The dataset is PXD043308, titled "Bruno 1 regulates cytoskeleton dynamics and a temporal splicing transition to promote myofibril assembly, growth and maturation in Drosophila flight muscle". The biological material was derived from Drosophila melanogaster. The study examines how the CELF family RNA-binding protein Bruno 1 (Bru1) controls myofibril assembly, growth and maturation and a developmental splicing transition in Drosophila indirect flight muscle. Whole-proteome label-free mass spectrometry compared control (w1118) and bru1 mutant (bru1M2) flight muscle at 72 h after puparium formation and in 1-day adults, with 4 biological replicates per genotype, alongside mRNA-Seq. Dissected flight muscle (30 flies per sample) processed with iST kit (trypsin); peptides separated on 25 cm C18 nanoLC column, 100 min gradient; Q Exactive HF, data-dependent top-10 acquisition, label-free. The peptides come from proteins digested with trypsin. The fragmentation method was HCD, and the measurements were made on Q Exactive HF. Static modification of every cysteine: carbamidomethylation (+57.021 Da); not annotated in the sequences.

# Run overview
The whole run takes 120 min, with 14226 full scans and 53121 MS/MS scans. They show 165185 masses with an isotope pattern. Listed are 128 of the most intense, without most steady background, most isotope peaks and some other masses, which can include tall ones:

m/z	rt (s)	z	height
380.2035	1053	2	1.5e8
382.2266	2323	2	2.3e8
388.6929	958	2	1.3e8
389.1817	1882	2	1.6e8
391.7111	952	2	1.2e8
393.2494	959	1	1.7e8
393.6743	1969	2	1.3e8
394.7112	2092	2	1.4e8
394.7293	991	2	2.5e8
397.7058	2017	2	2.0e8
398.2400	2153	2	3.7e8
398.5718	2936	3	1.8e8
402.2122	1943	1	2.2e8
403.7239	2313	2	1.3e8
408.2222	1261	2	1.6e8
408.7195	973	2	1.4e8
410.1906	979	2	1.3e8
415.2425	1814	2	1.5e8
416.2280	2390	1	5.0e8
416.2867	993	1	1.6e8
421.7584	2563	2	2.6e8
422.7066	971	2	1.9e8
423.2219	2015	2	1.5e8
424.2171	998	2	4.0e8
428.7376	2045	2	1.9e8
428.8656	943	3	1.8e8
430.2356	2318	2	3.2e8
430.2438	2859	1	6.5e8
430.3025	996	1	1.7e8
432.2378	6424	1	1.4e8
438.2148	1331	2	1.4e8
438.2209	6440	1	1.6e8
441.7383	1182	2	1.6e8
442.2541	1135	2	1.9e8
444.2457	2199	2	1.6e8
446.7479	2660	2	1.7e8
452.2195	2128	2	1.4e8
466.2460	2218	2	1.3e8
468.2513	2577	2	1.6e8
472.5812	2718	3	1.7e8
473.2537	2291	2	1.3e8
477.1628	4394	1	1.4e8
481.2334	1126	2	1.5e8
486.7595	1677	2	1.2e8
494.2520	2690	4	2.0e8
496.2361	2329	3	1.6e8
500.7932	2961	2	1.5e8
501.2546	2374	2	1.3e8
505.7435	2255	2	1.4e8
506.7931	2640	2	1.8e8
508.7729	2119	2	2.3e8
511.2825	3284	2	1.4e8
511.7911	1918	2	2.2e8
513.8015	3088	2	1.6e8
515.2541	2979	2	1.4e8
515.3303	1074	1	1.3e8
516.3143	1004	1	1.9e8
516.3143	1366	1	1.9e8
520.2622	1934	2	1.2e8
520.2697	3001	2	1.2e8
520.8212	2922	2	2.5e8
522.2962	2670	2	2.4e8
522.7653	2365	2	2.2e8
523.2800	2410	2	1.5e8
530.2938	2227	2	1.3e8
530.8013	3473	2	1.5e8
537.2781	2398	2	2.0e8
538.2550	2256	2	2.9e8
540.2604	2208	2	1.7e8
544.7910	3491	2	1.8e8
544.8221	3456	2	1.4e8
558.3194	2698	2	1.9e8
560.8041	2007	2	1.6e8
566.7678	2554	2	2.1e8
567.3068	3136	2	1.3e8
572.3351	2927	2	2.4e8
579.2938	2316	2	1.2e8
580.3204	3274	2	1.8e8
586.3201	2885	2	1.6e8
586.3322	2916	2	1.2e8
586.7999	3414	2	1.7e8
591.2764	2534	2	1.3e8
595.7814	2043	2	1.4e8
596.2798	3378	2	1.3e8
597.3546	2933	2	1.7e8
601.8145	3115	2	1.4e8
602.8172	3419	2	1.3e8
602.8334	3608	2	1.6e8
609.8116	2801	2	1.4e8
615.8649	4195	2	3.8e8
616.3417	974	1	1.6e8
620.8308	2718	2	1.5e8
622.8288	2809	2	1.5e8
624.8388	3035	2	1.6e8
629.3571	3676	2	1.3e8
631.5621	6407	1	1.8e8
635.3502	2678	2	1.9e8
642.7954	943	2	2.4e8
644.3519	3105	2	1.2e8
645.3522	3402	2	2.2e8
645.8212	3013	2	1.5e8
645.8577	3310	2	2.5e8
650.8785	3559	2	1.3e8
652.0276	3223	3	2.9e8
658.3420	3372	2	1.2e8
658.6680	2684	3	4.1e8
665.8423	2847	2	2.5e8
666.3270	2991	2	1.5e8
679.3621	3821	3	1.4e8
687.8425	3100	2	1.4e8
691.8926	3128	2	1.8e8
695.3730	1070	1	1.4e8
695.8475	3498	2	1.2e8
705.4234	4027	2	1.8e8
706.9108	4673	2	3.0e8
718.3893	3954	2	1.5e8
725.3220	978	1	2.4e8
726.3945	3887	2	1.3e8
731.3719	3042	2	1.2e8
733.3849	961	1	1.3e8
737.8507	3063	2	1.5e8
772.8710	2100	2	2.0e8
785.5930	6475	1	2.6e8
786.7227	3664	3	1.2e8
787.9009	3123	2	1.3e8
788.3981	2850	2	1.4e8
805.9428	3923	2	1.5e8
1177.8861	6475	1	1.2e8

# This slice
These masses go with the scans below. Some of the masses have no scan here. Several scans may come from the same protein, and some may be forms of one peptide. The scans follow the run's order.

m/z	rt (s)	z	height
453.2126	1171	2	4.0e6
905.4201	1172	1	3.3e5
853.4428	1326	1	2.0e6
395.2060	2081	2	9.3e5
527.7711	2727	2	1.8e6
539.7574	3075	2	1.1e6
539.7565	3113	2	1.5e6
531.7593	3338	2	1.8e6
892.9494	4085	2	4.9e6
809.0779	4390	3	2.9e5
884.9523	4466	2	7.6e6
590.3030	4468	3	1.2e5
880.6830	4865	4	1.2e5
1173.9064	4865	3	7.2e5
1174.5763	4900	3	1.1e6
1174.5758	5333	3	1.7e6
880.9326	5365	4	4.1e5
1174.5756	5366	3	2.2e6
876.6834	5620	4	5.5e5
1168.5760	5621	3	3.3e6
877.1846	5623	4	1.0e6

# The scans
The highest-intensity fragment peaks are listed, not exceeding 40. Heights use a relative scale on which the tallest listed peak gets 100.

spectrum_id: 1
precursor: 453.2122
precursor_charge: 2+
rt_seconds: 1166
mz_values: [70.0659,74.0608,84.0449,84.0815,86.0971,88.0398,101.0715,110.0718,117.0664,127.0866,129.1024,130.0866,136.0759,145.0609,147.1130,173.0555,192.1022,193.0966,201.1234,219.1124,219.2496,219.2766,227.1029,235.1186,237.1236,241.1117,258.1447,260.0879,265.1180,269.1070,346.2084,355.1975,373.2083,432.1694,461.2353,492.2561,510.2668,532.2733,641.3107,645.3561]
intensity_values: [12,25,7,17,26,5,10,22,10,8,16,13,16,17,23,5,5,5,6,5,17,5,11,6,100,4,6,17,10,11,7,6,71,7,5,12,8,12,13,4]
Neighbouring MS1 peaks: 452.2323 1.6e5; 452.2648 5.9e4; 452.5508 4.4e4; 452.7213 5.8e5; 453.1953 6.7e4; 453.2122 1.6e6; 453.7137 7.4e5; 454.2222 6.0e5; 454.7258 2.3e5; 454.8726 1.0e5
Annotation: {"70.07": "immonium P", "74.06": "a(1)", "84.04": "immonium E-H2O", "84.08": "immonium K-NH3", "110.07": "immonium H", "129.10": "y(1)-H2O", "130.09": "y(1)-NH3", "136.08": "immonium Y", "147.11": "y(1)", "227.10": "int. PE", "235.12": "int. HP", "237.12": "a(2)", "241.11": "int. MH-CO", "258.14": "y(2)-H2O", "265.12": "b(2)", "269.11": "int. MH", "355.20": "y(3)-H2O", "373.21": "y(3)", "432.17": "int. YMH", "492.26": "y(4)-H2O", "510.27": "y(4)", "641.31": "y(5)"}
Sequence: TYMHPEK [99%]

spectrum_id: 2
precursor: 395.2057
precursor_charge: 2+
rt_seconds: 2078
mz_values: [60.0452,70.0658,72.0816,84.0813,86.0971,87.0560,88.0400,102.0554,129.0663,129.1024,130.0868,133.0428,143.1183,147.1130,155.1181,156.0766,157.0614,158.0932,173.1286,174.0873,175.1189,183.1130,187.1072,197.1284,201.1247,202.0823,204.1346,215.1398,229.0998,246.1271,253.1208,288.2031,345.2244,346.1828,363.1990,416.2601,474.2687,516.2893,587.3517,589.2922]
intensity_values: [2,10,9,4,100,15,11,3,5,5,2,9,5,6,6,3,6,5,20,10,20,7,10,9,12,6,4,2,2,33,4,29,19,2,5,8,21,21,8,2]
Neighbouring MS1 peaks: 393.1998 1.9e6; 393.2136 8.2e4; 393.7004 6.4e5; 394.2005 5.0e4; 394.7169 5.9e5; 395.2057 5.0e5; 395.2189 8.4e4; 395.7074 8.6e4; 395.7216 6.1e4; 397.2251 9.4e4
Annotation: {"86.10": "immonium L/I", "87.06": "immonium N", "133.04": "a(1)", "158.09": "y(1)-NH3", "175.12": "y(1)", "246.13": "a(2)", "346.18": "y(3)", "516.29": "y(5)"}
Sequence: CLGLNGR [90%]

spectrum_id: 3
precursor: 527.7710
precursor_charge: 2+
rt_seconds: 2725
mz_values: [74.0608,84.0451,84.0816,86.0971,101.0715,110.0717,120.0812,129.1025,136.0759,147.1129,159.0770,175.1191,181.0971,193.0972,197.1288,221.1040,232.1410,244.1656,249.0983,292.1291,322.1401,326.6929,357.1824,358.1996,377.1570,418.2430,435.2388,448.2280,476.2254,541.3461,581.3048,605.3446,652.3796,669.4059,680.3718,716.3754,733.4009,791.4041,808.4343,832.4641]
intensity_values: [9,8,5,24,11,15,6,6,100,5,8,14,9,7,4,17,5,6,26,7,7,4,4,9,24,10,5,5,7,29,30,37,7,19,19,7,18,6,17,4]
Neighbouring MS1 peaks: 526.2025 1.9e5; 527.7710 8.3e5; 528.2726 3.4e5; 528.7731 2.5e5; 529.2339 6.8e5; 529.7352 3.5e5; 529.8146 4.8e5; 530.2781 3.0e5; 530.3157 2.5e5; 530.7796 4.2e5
Annotation: {"74.06": "a(1)", "84.05": "immonium Q-NH3", "86.10": "immonium L/I", "101.07": "immonium Q", "136.08": "immonium Y", "159.08": "b(2)", "175.12": "y(1)", "292.13": "int. YQ", "322.14": "b(3)", "435.24": "y(3)", "541.35": "y(5)-CH4SO", "605.34": "y(5)", "669.41": "y(6)-CH4SO", "716.38": "y(6)-NH3", "733.40": "y(6)", "832.46": "y(7)-CH4SO"}
Sequence: TGYQGLM(ox)IR [99%]

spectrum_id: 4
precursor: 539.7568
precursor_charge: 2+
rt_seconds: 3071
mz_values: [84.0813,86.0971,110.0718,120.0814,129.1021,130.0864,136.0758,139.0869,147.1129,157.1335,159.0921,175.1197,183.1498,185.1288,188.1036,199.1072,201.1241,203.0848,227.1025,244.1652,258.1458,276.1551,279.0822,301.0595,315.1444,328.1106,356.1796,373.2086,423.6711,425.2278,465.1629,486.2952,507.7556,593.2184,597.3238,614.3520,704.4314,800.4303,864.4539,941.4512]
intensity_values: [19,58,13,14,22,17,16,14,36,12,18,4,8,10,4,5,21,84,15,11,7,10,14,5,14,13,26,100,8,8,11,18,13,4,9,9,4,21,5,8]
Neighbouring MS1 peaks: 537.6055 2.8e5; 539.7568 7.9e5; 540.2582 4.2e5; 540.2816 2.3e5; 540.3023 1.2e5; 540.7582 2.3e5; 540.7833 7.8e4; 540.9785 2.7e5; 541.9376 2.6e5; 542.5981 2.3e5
Annotation: {"84.08": "immonium K-NH3", "86.10": "immonium L/I", "129.10": "y(1)-H2O", "130.09": "y(1)-NH3", "147.11": "y(1)", "159.09": "immonium W", "199.11": "int. PE-CO", "227.10": "int. PE", "258.15": "y(2)-H2O", "276.16": "y(2)", "279.08": "b(2)", "315.14": "int. WQ", "356.18": "y(3)-NH3", "373.21": "y(3)", "465.16": "b(3)", "486.30": "y(4)", "507.76": "precursor-CH4SO^2", "593.22": "b(4)", "597.32": "y(5)-NH3", "614.35": "y(5)", "800.43": "y(6)"}
Sequence: M(ox)MWQIPEK [65%]; MM(ox)WQIPEK [35%]
Same sequence; the site is what is uncertain.

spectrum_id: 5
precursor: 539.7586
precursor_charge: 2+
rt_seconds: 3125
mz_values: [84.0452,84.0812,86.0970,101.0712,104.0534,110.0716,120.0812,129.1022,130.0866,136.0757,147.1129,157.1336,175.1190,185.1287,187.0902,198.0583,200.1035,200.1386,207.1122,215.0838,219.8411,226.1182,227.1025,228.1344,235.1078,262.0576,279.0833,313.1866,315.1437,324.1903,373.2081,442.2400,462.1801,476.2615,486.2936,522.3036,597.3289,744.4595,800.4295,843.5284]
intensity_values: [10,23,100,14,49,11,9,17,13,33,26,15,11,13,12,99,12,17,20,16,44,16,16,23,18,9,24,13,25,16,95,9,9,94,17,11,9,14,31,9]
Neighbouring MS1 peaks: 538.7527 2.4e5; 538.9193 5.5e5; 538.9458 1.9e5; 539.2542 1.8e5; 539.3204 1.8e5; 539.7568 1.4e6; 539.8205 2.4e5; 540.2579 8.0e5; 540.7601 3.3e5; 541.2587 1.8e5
Annotation: {"84.05": "immonium E-H2O", "84.08": "immonium K-NH3", "86.10": "immonium L/I", "101.07": "immonium Q", "104.05": "immonium M", "129.10": "y(1)-H2O", "130.09": "y(1)-NH3", "147.11": "y(1)", "215.08": "b(2)-CH4SO", "279.08": "b(2)", "373.21": "y(3)", "462.18": "int. M(ox)WQ", "486.29": "y(4)", "597.33": "y(5)-NH3", "800.43": "y(6)"}
Sequence: MM(ox)WQIPEK [65%]; M(ox)MWQIPEK [30%]
Same sequence; the site is what is uncertain.

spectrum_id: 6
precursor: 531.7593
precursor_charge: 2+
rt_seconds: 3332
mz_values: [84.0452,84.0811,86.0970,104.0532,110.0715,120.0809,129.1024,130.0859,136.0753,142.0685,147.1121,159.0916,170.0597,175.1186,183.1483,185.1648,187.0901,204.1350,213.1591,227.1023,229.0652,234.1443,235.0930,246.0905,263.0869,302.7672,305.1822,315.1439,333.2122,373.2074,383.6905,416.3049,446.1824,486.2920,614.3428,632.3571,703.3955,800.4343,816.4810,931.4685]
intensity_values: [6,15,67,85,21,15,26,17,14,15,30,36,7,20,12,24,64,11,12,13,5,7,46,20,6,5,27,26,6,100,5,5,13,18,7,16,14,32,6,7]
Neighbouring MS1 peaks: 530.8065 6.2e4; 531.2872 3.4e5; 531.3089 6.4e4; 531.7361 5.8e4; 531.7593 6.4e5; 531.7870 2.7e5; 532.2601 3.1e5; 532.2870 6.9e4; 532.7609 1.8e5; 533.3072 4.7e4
Annotation: {"84.05": "immonium E-H2O", "84.08": "immonium K-NH3", "86.10": "immonium L/I", "104.05": "immonium M", "129.10": "y(1)-H2O", "130.09": "y(1)-NH3", "147.11": "y(1)", "159.09": "immonium W", "227.10": "int. PE", "235.09": "a(2)", "263.09": "b(2)", "315.14": "int. WQ", "373.21": "y(3)", "446.18": "int. MWQ", "486.29": "y(4)", "614.34": "y(5)", "800.43": "y(6)", "931.47": "y(7)"}
Sequence: MMWQIPEK [99%]
Further peaks fit a co-eluting peptide: MNLADALVSK, charge 2, m/z 531.29; its peaks: y(2) 234.14, b(2) 246.09, y(3) 333.21, y(6) 632.36, y(7) 703.40, y(8) 816.48

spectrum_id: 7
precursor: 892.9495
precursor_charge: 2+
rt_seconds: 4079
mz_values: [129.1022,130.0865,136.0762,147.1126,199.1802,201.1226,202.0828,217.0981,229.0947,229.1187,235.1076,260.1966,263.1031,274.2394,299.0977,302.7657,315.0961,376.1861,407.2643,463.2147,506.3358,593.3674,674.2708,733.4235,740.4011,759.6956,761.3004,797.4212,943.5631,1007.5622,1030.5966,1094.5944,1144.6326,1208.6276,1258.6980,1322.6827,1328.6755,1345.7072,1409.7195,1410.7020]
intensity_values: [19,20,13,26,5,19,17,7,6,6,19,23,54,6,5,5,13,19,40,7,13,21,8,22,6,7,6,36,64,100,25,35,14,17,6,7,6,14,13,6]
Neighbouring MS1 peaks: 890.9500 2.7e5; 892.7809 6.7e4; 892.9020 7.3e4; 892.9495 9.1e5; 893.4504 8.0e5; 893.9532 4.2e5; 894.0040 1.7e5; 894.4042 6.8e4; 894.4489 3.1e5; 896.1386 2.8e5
Annotation: {"129.10": "y(1)-H2O", "130.09": "y(1)-NH3", "147.11": "y(1)", "201.12": "int. LS", "202.08": "int. SN", "229.09": "int. NN", "229.12": "int. DL", "235.11": "a(2)", "260.20": "y(2)", "263.10": "b(2)", "376.19": "b(3)", "407.26": "y(3)", "463.21": "b(4)", "506.34": "y(4)", "593.37": "y(5)", "674.27": "b(6)-NH3", "733.42": "y(7)-CH4SO", "740.40": "y(6)", "761.30": "b(7)-NH3", "797.42": "y(7)", "943.56": "y(9)-CH4SO", "1007.56": "y(9)", "1030.60": "y(10)-CH4SO", "1094.59": "y(10)", "1144.63": "y(11)-CH4SO", "1208.63": "y(11)", "1322.68": "y(12)", "1345.71": "y(13)-CH4SO", "1409.72": "y(13)"}
Sequence: FDLSNNSPLGM(ox)SVFLK [99%]

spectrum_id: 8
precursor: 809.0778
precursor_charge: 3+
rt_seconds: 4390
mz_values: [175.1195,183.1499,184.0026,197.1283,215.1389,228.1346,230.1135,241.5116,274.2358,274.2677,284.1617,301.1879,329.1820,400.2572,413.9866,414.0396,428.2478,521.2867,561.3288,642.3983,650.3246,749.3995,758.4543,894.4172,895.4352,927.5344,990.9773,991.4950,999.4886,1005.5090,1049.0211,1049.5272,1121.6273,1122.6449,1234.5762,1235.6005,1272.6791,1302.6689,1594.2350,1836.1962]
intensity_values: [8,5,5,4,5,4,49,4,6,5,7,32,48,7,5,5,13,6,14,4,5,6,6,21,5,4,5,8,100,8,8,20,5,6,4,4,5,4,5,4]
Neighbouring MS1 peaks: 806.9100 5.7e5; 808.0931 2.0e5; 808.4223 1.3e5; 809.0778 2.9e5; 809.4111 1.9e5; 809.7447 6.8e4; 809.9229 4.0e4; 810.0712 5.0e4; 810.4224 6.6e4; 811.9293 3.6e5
Annotation: {"175.12": "y(1)", "197.13": "int. VP", "228.13": "int. QV", "230.11": "b(3)", "301.19": "a(4)", "329.18": "b(4)", "400.26": "a(5)", "428.25": "b(5)", "521.29": "y(4)", "650.32": "y(5)", "749.40": "y(6)", "894.42": "y(15)^2", "990.98": "y(17)-NH3^2", "999.49": "y(17)^2", "1005.51": "y(8)", "1049.02": "y(18)^2", "1049.53": "y(18)^2+i"}
Sequence: TGAVVPLPTSVFNDQQVEQAFR and a sodium ion in place of a proton (+21.982 Da), position not fixed by the fragments [40%]

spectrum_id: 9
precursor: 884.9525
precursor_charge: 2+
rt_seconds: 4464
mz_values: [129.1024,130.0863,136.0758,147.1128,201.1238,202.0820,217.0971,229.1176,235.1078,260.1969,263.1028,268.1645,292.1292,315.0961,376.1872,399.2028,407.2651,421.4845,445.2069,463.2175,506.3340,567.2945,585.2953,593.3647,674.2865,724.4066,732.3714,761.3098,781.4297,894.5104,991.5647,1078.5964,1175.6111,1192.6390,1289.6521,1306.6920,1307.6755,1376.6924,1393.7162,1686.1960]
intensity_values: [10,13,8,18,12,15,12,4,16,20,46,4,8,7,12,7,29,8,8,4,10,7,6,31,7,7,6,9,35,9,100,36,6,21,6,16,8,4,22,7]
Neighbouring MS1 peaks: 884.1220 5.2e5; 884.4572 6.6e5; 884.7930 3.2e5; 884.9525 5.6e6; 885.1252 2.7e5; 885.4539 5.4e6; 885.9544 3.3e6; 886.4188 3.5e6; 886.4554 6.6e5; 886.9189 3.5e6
Relative to scan 7, the neutral mass is about 15.99 Da lighter. The peaks in common include scan 7's b(2), b(3), b(4), y(1), y(2), y(3), y(4) and y(5). Moved by the same mass: that scan's y(6) to 724.41, y(7) to 781.43, y(9) to 991.56, y(10) to 1078.60, y(11) to 1192.64.
Annotation: {"129.10": "y(1)-H2O", "130.09": "y(1)-NH3", "147.11": "y(1)", "201.12": "int. LS", "202.08": "int. SN", "229.12": "int. DL", "235.11": "a(2)", "260.20": "y(2)", "263.10": "b(2)", "268.16": "int. PLG", "376.19": "b(3)", "399.20": "int. PLGM", "407.27": "y(3)", "445.21": "b(4)-H2O", "463.22": "b(4)", "506.33": "y(4)", "593.36": "y(5)", "724.41": "y(6)", "761.31": "b(7)-NH3", "781.43": "y(7)", "894.51": "y(8)", "991.56": "y(9)", "1078.60": "y(10)", "1175.61": "y(11)-NH3", "1192.64": "y(11)", "1289.65": "y(12)-NH3", "1306.69": "y(12)", "1376.69": "y(13)-NH3", "1393.72": "y(13)"}
Sequence: FDLSNNSPLGMSVFLK [99%]

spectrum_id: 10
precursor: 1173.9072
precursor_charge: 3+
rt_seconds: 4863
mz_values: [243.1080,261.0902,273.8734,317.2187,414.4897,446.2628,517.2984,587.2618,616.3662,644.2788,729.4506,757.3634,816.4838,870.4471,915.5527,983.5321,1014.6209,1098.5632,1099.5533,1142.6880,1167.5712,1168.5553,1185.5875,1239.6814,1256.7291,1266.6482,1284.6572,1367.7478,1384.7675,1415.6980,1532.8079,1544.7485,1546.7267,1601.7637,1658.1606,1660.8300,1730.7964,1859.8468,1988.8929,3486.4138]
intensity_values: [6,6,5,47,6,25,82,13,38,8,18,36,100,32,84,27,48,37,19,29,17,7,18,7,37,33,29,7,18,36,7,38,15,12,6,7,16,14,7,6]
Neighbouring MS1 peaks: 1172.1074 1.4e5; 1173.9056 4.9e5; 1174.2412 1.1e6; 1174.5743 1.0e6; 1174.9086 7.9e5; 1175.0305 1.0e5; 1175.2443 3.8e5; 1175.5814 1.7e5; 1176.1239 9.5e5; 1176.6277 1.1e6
Annotation: {"243.11": "int. QN", "261.09": "int. ME", "317.22": "y(3)", "446.26": "y(4)", "517.30": "y(5)", "587.26": "b(5)", "616.37": "y(6)", "644.28": "b(6)", "729.45": "y(7)", "757.36": "b(7)", "816.48": "y(8)", "870.45": "b(8)", "915.55": "y(9)", "983.53": "b(9)", "1014.62": "y(10)", "1098.56": "b(10)", "1142.69": "y(11)", "1167.57": "b(11)-H2O", "1168.56": "b(11)-NH3", "1185.59": "b(11)", "1256.73": "y(12)", "1266.65": "b(12)-H2O", "1284.66": "b(12)", "1367.75": "y(13)-NH3", "1415.70": "b(13)", "1544.75": "b(14)", "1601.76": "b(15)", "1730.80": "b(16)", "1859.85": "b(17)", "1988.89": "b(18)"}
Sequence: NTSFHGILLDSVMEGEEEM(ox)QNQVVSLVAEGIK [99%]

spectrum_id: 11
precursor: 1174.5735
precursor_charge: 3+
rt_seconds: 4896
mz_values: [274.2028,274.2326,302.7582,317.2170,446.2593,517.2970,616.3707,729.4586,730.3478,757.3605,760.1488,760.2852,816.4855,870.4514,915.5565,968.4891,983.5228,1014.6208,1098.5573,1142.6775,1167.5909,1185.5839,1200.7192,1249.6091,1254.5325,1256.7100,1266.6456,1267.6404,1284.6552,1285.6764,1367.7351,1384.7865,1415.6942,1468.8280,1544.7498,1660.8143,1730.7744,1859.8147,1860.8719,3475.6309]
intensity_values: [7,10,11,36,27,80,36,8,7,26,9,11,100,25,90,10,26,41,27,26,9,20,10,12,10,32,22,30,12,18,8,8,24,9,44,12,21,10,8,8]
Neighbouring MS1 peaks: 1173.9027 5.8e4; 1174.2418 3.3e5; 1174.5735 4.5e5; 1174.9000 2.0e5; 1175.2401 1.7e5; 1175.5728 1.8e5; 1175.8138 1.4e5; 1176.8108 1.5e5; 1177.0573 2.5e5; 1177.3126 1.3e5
Annotation: {"317.22": "y(3)", "446.26": "y(4)", "517.30": "y(5)", "616.37": "y(6)", "729.46": "y(7)", "757.36": "b(7)", "816.49": "y(8)", "870.45": "b(8)", "915.56": "y(9)", "983.52": "b(9)", "1014.62": "y(10)", "1098.56": "b(10)", "1142.68": "y(11)", "1167.59": "b(11)-H2O", "1185.58": "b(11)", "1256.71": "y(12)", "1266.65": "b(12)-H2O", "1267.64": "b(12)-NH3", "1284.66": "b(12)", "1367.74": "y(13)-NH3", "1384.79": "y(13)", "1415.69": "b(13)", "1544.75": "b(14)", "1730.77": "b(16)", "1859.81": "b(17)"}
Sequence: NTSFHGILLDSVMEGEEEM(ox)QNQVVSLVAEGIK with an M+2 precursor [98%]

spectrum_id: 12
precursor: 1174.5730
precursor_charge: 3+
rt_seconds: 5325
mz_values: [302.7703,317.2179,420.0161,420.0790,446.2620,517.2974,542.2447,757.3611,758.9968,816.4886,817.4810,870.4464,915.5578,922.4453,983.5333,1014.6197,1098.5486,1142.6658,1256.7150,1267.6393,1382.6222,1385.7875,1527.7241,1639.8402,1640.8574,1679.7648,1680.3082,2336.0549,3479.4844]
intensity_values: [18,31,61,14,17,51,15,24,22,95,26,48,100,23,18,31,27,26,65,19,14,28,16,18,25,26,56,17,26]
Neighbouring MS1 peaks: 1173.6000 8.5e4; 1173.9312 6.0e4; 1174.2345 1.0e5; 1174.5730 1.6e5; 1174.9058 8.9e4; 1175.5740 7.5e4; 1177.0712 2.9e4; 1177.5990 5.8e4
Annotation: {"317.22": "y(3)", "446.26": "y(4)", "517.30": "y(5)", "757.36": "b(7)", "816.49": "y(8)", "870.45": "b(8)", "915.56": "y(9)", "983.53": "b(9)", "1014.62": "y(10)", "1098.55": "b(10)", "1142.67": "y(11)", "1256.72": "y(12)", "1267.64": "b(12)-NH3"}
Sequence: NTSFHGILLDSVM(ox)EGEEEMQNQVVSLVAEGIK with an M+2 precursor [60%]; NTSFHGILLDSVMEGEEEM(ox)QNQVVSLVAEGIK with an M+2 precursor [30%]
Same sequence; the site is what is uncertain.

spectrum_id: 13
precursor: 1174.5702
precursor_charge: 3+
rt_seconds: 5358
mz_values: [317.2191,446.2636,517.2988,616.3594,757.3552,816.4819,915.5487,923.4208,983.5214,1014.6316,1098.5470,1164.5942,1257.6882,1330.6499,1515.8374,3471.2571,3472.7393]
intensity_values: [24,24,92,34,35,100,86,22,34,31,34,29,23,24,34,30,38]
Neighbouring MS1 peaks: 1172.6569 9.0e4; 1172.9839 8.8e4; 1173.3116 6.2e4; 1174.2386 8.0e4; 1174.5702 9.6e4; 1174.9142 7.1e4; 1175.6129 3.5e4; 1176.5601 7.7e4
Annotation: {"317.22": "y(3)", "446.26": "y(4)", "517.30": "y(5)", "616.36": "y(6)", "757.36": "b(7)", "816.48": "y(8)", "915.55": "y(9)", "983.52": "b(9)", "1014.63": "y(10)", "1098.55": "b(10)", "1257.69": "y(12)"}
Sequence: NTSFHGILLDSVM(ox)EGEEEMQN(deam)QVVSLVAEGIK with an M+1 precursor [40%]; NTSFHGILLDSVM(ox)EGEEEMQNQVVSLVAEGIK with an M+2 precursor [25%]; NTSFHGILLDSVM(ox)EGEEEMQNQ(deam)VVSLVAEGIK with an M+1 precursor [10%]; NTSFHGILLDSVMEGEEEM(ox)QNQVVSLVAEGIK with an M+2 precursor [5%]

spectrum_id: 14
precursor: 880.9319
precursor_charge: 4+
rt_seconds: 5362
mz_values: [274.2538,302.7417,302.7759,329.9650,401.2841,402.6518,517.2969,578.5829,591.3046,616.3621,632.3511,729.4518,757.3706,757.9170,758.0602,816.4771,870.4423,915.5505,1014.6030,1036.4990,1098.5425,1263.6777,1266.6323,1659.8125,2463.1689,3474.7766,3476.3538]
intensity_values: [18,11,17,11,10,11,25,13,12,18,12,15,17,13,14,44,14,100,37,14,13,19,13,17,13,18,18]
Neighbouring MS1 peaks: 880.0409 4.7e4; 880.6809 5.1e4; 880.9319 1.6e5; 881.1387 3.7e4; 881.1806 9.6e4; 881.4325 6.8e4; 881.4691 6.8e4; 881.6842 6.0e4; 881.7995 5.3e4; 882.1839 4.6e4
Annotation: {"517.30": "y(5)", "616.36": "y(6)", "729.45": "y(7)", "757.37": "b(7)", "816.48": "y(8)", "870.44": "b(8)", "915.55": "y(9)", "1014.60": "y(10)", "1098.54": "b(10)", "1266.63": "b(12)-H2O"}
Sequence: NTSFHGILLDSVMEGEEEM(ox)QNQVVSLVAEGIK with an M+1 precursor [45%]; NTSFHGILLDSVM(ox)EGEEEMQNQVVSLVAEGIK with an M+1 precursor [45%]
Same sequence; the site is what is uncertain.

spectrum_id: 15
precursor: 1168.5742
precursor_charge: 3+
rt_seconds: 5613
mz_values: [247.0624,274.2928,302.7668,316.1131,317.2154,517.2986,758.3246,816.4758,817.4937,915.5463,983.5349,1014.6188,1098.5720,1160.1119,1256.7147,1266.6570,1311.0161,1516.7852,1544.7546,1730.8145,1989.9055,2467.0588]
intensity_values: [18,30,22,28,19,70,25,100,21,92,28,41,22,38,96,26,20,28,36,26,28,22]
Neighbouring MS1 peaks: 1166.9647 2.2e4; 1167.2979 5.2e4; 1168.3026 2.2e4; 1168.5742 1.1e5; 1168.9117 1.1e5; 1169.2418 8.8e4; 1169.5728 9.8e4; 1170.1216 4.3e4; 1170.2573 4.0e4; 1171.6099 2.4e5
Against scan 10, this peptide measures about 16.00 Da lighter. Shared peaks include that scan's b(14), b(16), y(3), y(5), y(8), y(9), y(10) and y(12).
Annotation: {"316.11": "int. EGE", "317.22": "y(3)", "517.30": "y(5)", "816.48": "y(8)", "915.55": "y(9)", "983.53": "b(9)", "1014.62": "y(10)", "1098.57": "b(10)", "1256.71": "y(12)", "1266.66": "b(12)-H2O", "1544.75": "b(14)", "1730.81": "b(16)"}
Sequence: NTSFHGILLDSVMEGEEEMQNQVVSLVAEGIK [90%]

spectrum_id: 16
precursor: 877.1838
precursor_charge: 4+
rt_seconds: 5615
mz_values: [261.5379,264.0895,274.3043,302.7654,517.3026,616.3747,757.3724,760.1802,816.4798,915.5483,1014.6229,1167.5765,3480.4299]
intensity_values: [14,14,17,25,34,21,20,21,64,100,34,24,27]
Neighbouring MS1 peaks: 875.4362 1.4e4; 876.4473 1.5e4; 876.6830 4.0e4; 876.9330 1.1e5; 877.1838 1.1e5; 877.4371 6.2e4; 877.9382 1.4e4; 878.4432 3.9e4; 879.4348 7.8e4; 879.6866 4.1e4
Annotation: {"517.30": "y(5)", "616.37": "y(6)", "757.37": "b(7)", "816.48": "y(8)", "915.55": "y(9)", "1014.62": "y(10)", "1167.58": "b(11)-H2O"}
Sequence: NTSFHGILLDSVMEGEEEMQNQVVSLVAEGIK with an M+2 precursor [55%]

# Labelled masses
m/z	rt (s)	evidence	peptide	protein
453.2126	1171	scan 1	TYMHPEK	FASN1
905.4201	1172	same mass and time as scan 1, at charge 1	TYMHPEK	FASN1
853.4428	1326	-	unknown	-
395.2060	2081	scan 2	CLGLNGR	FASN1
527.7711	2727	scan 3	TGYQGLM(ox)IR	FASN1
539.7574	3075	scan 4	M(ox)MWQIPEK (site uncertain)	FASN1
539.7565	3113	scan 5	MM(ox)WQIPEK (site uncertain)	FASN1
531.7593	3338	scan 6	MMWQIPEK	FASN1
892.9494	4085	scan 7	FDLSNNSPLGM(ox)SVFLK	FASN1
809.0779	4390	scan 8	TGAVVPLPTSVFNDQQVEQAFR and a sodium ion in place of a proton (+21.982 Da), position not fixed by the fragments (only a guess)	FASN1, if the peptide is right
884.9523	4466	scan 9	FDLSNNSPLGMSVFLK	FASN1
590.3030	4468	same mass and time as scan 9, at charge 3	FDLSNNSPLGMSVFLK	FASN1
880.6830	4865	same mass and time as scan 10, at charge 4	NTSFHGILLDSVMEGEEEM(ox)QNQVVSLVAEGIK	FASN1
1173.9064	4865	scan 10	NTSFHGILLDSVMEGEEEM(ox)QNQVVSLVAEGIK	FASN1
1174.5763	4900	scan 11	NTSFHGILLDSVMEGEEEM(ox)QNQVVSLVAEGIK with an M+2 precursor	FASN1
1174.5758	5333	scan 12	NTSFHGILLDSVM(ox)EGEEEMQNQVVSLVAEGIK with an M+2 precursor (site uncertain)	FASN1
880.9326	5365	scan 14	NTSFHGILLDSVMEGEEEM(ox)QNQVVSLVAEGIK with an M+1 precursor (site uncertain)	FASN1
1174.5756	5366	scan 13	NTSFHGILLDSVM(ox)EGEEEMQN(deam)QVVSLVAEGIK with an M+1 precursor (modification uncertain)	FASN1
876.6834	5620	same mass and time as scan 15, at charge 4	NTSFHGILLDSVMEGEEEMQNQVVSLVAEGIK	FASN1
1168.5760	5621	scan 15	NTSFHGILLDSVMEGEEEMQNQVVSLVAEGIK	FASN1
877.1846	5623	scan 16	NTSFHGILLDSVMEGEEEMQNQVVSLVAEGIK with an M+2 precursor (uncertain)	FASN1, if the peptide is right

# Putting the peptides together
- Scans 1, 2, 3, 4, 5, 6, 7, 9, 10, 11, 12, 13, 14 and 15: 6 peptides of Fatty acid synthase (FASN1, B7Z001). These scans cover residues 1661-1668, 1788-1794, 1801-1848, 1908-1914 and 1951-1959 of its 2540 residues. Scans 8 and 16 may belong here too.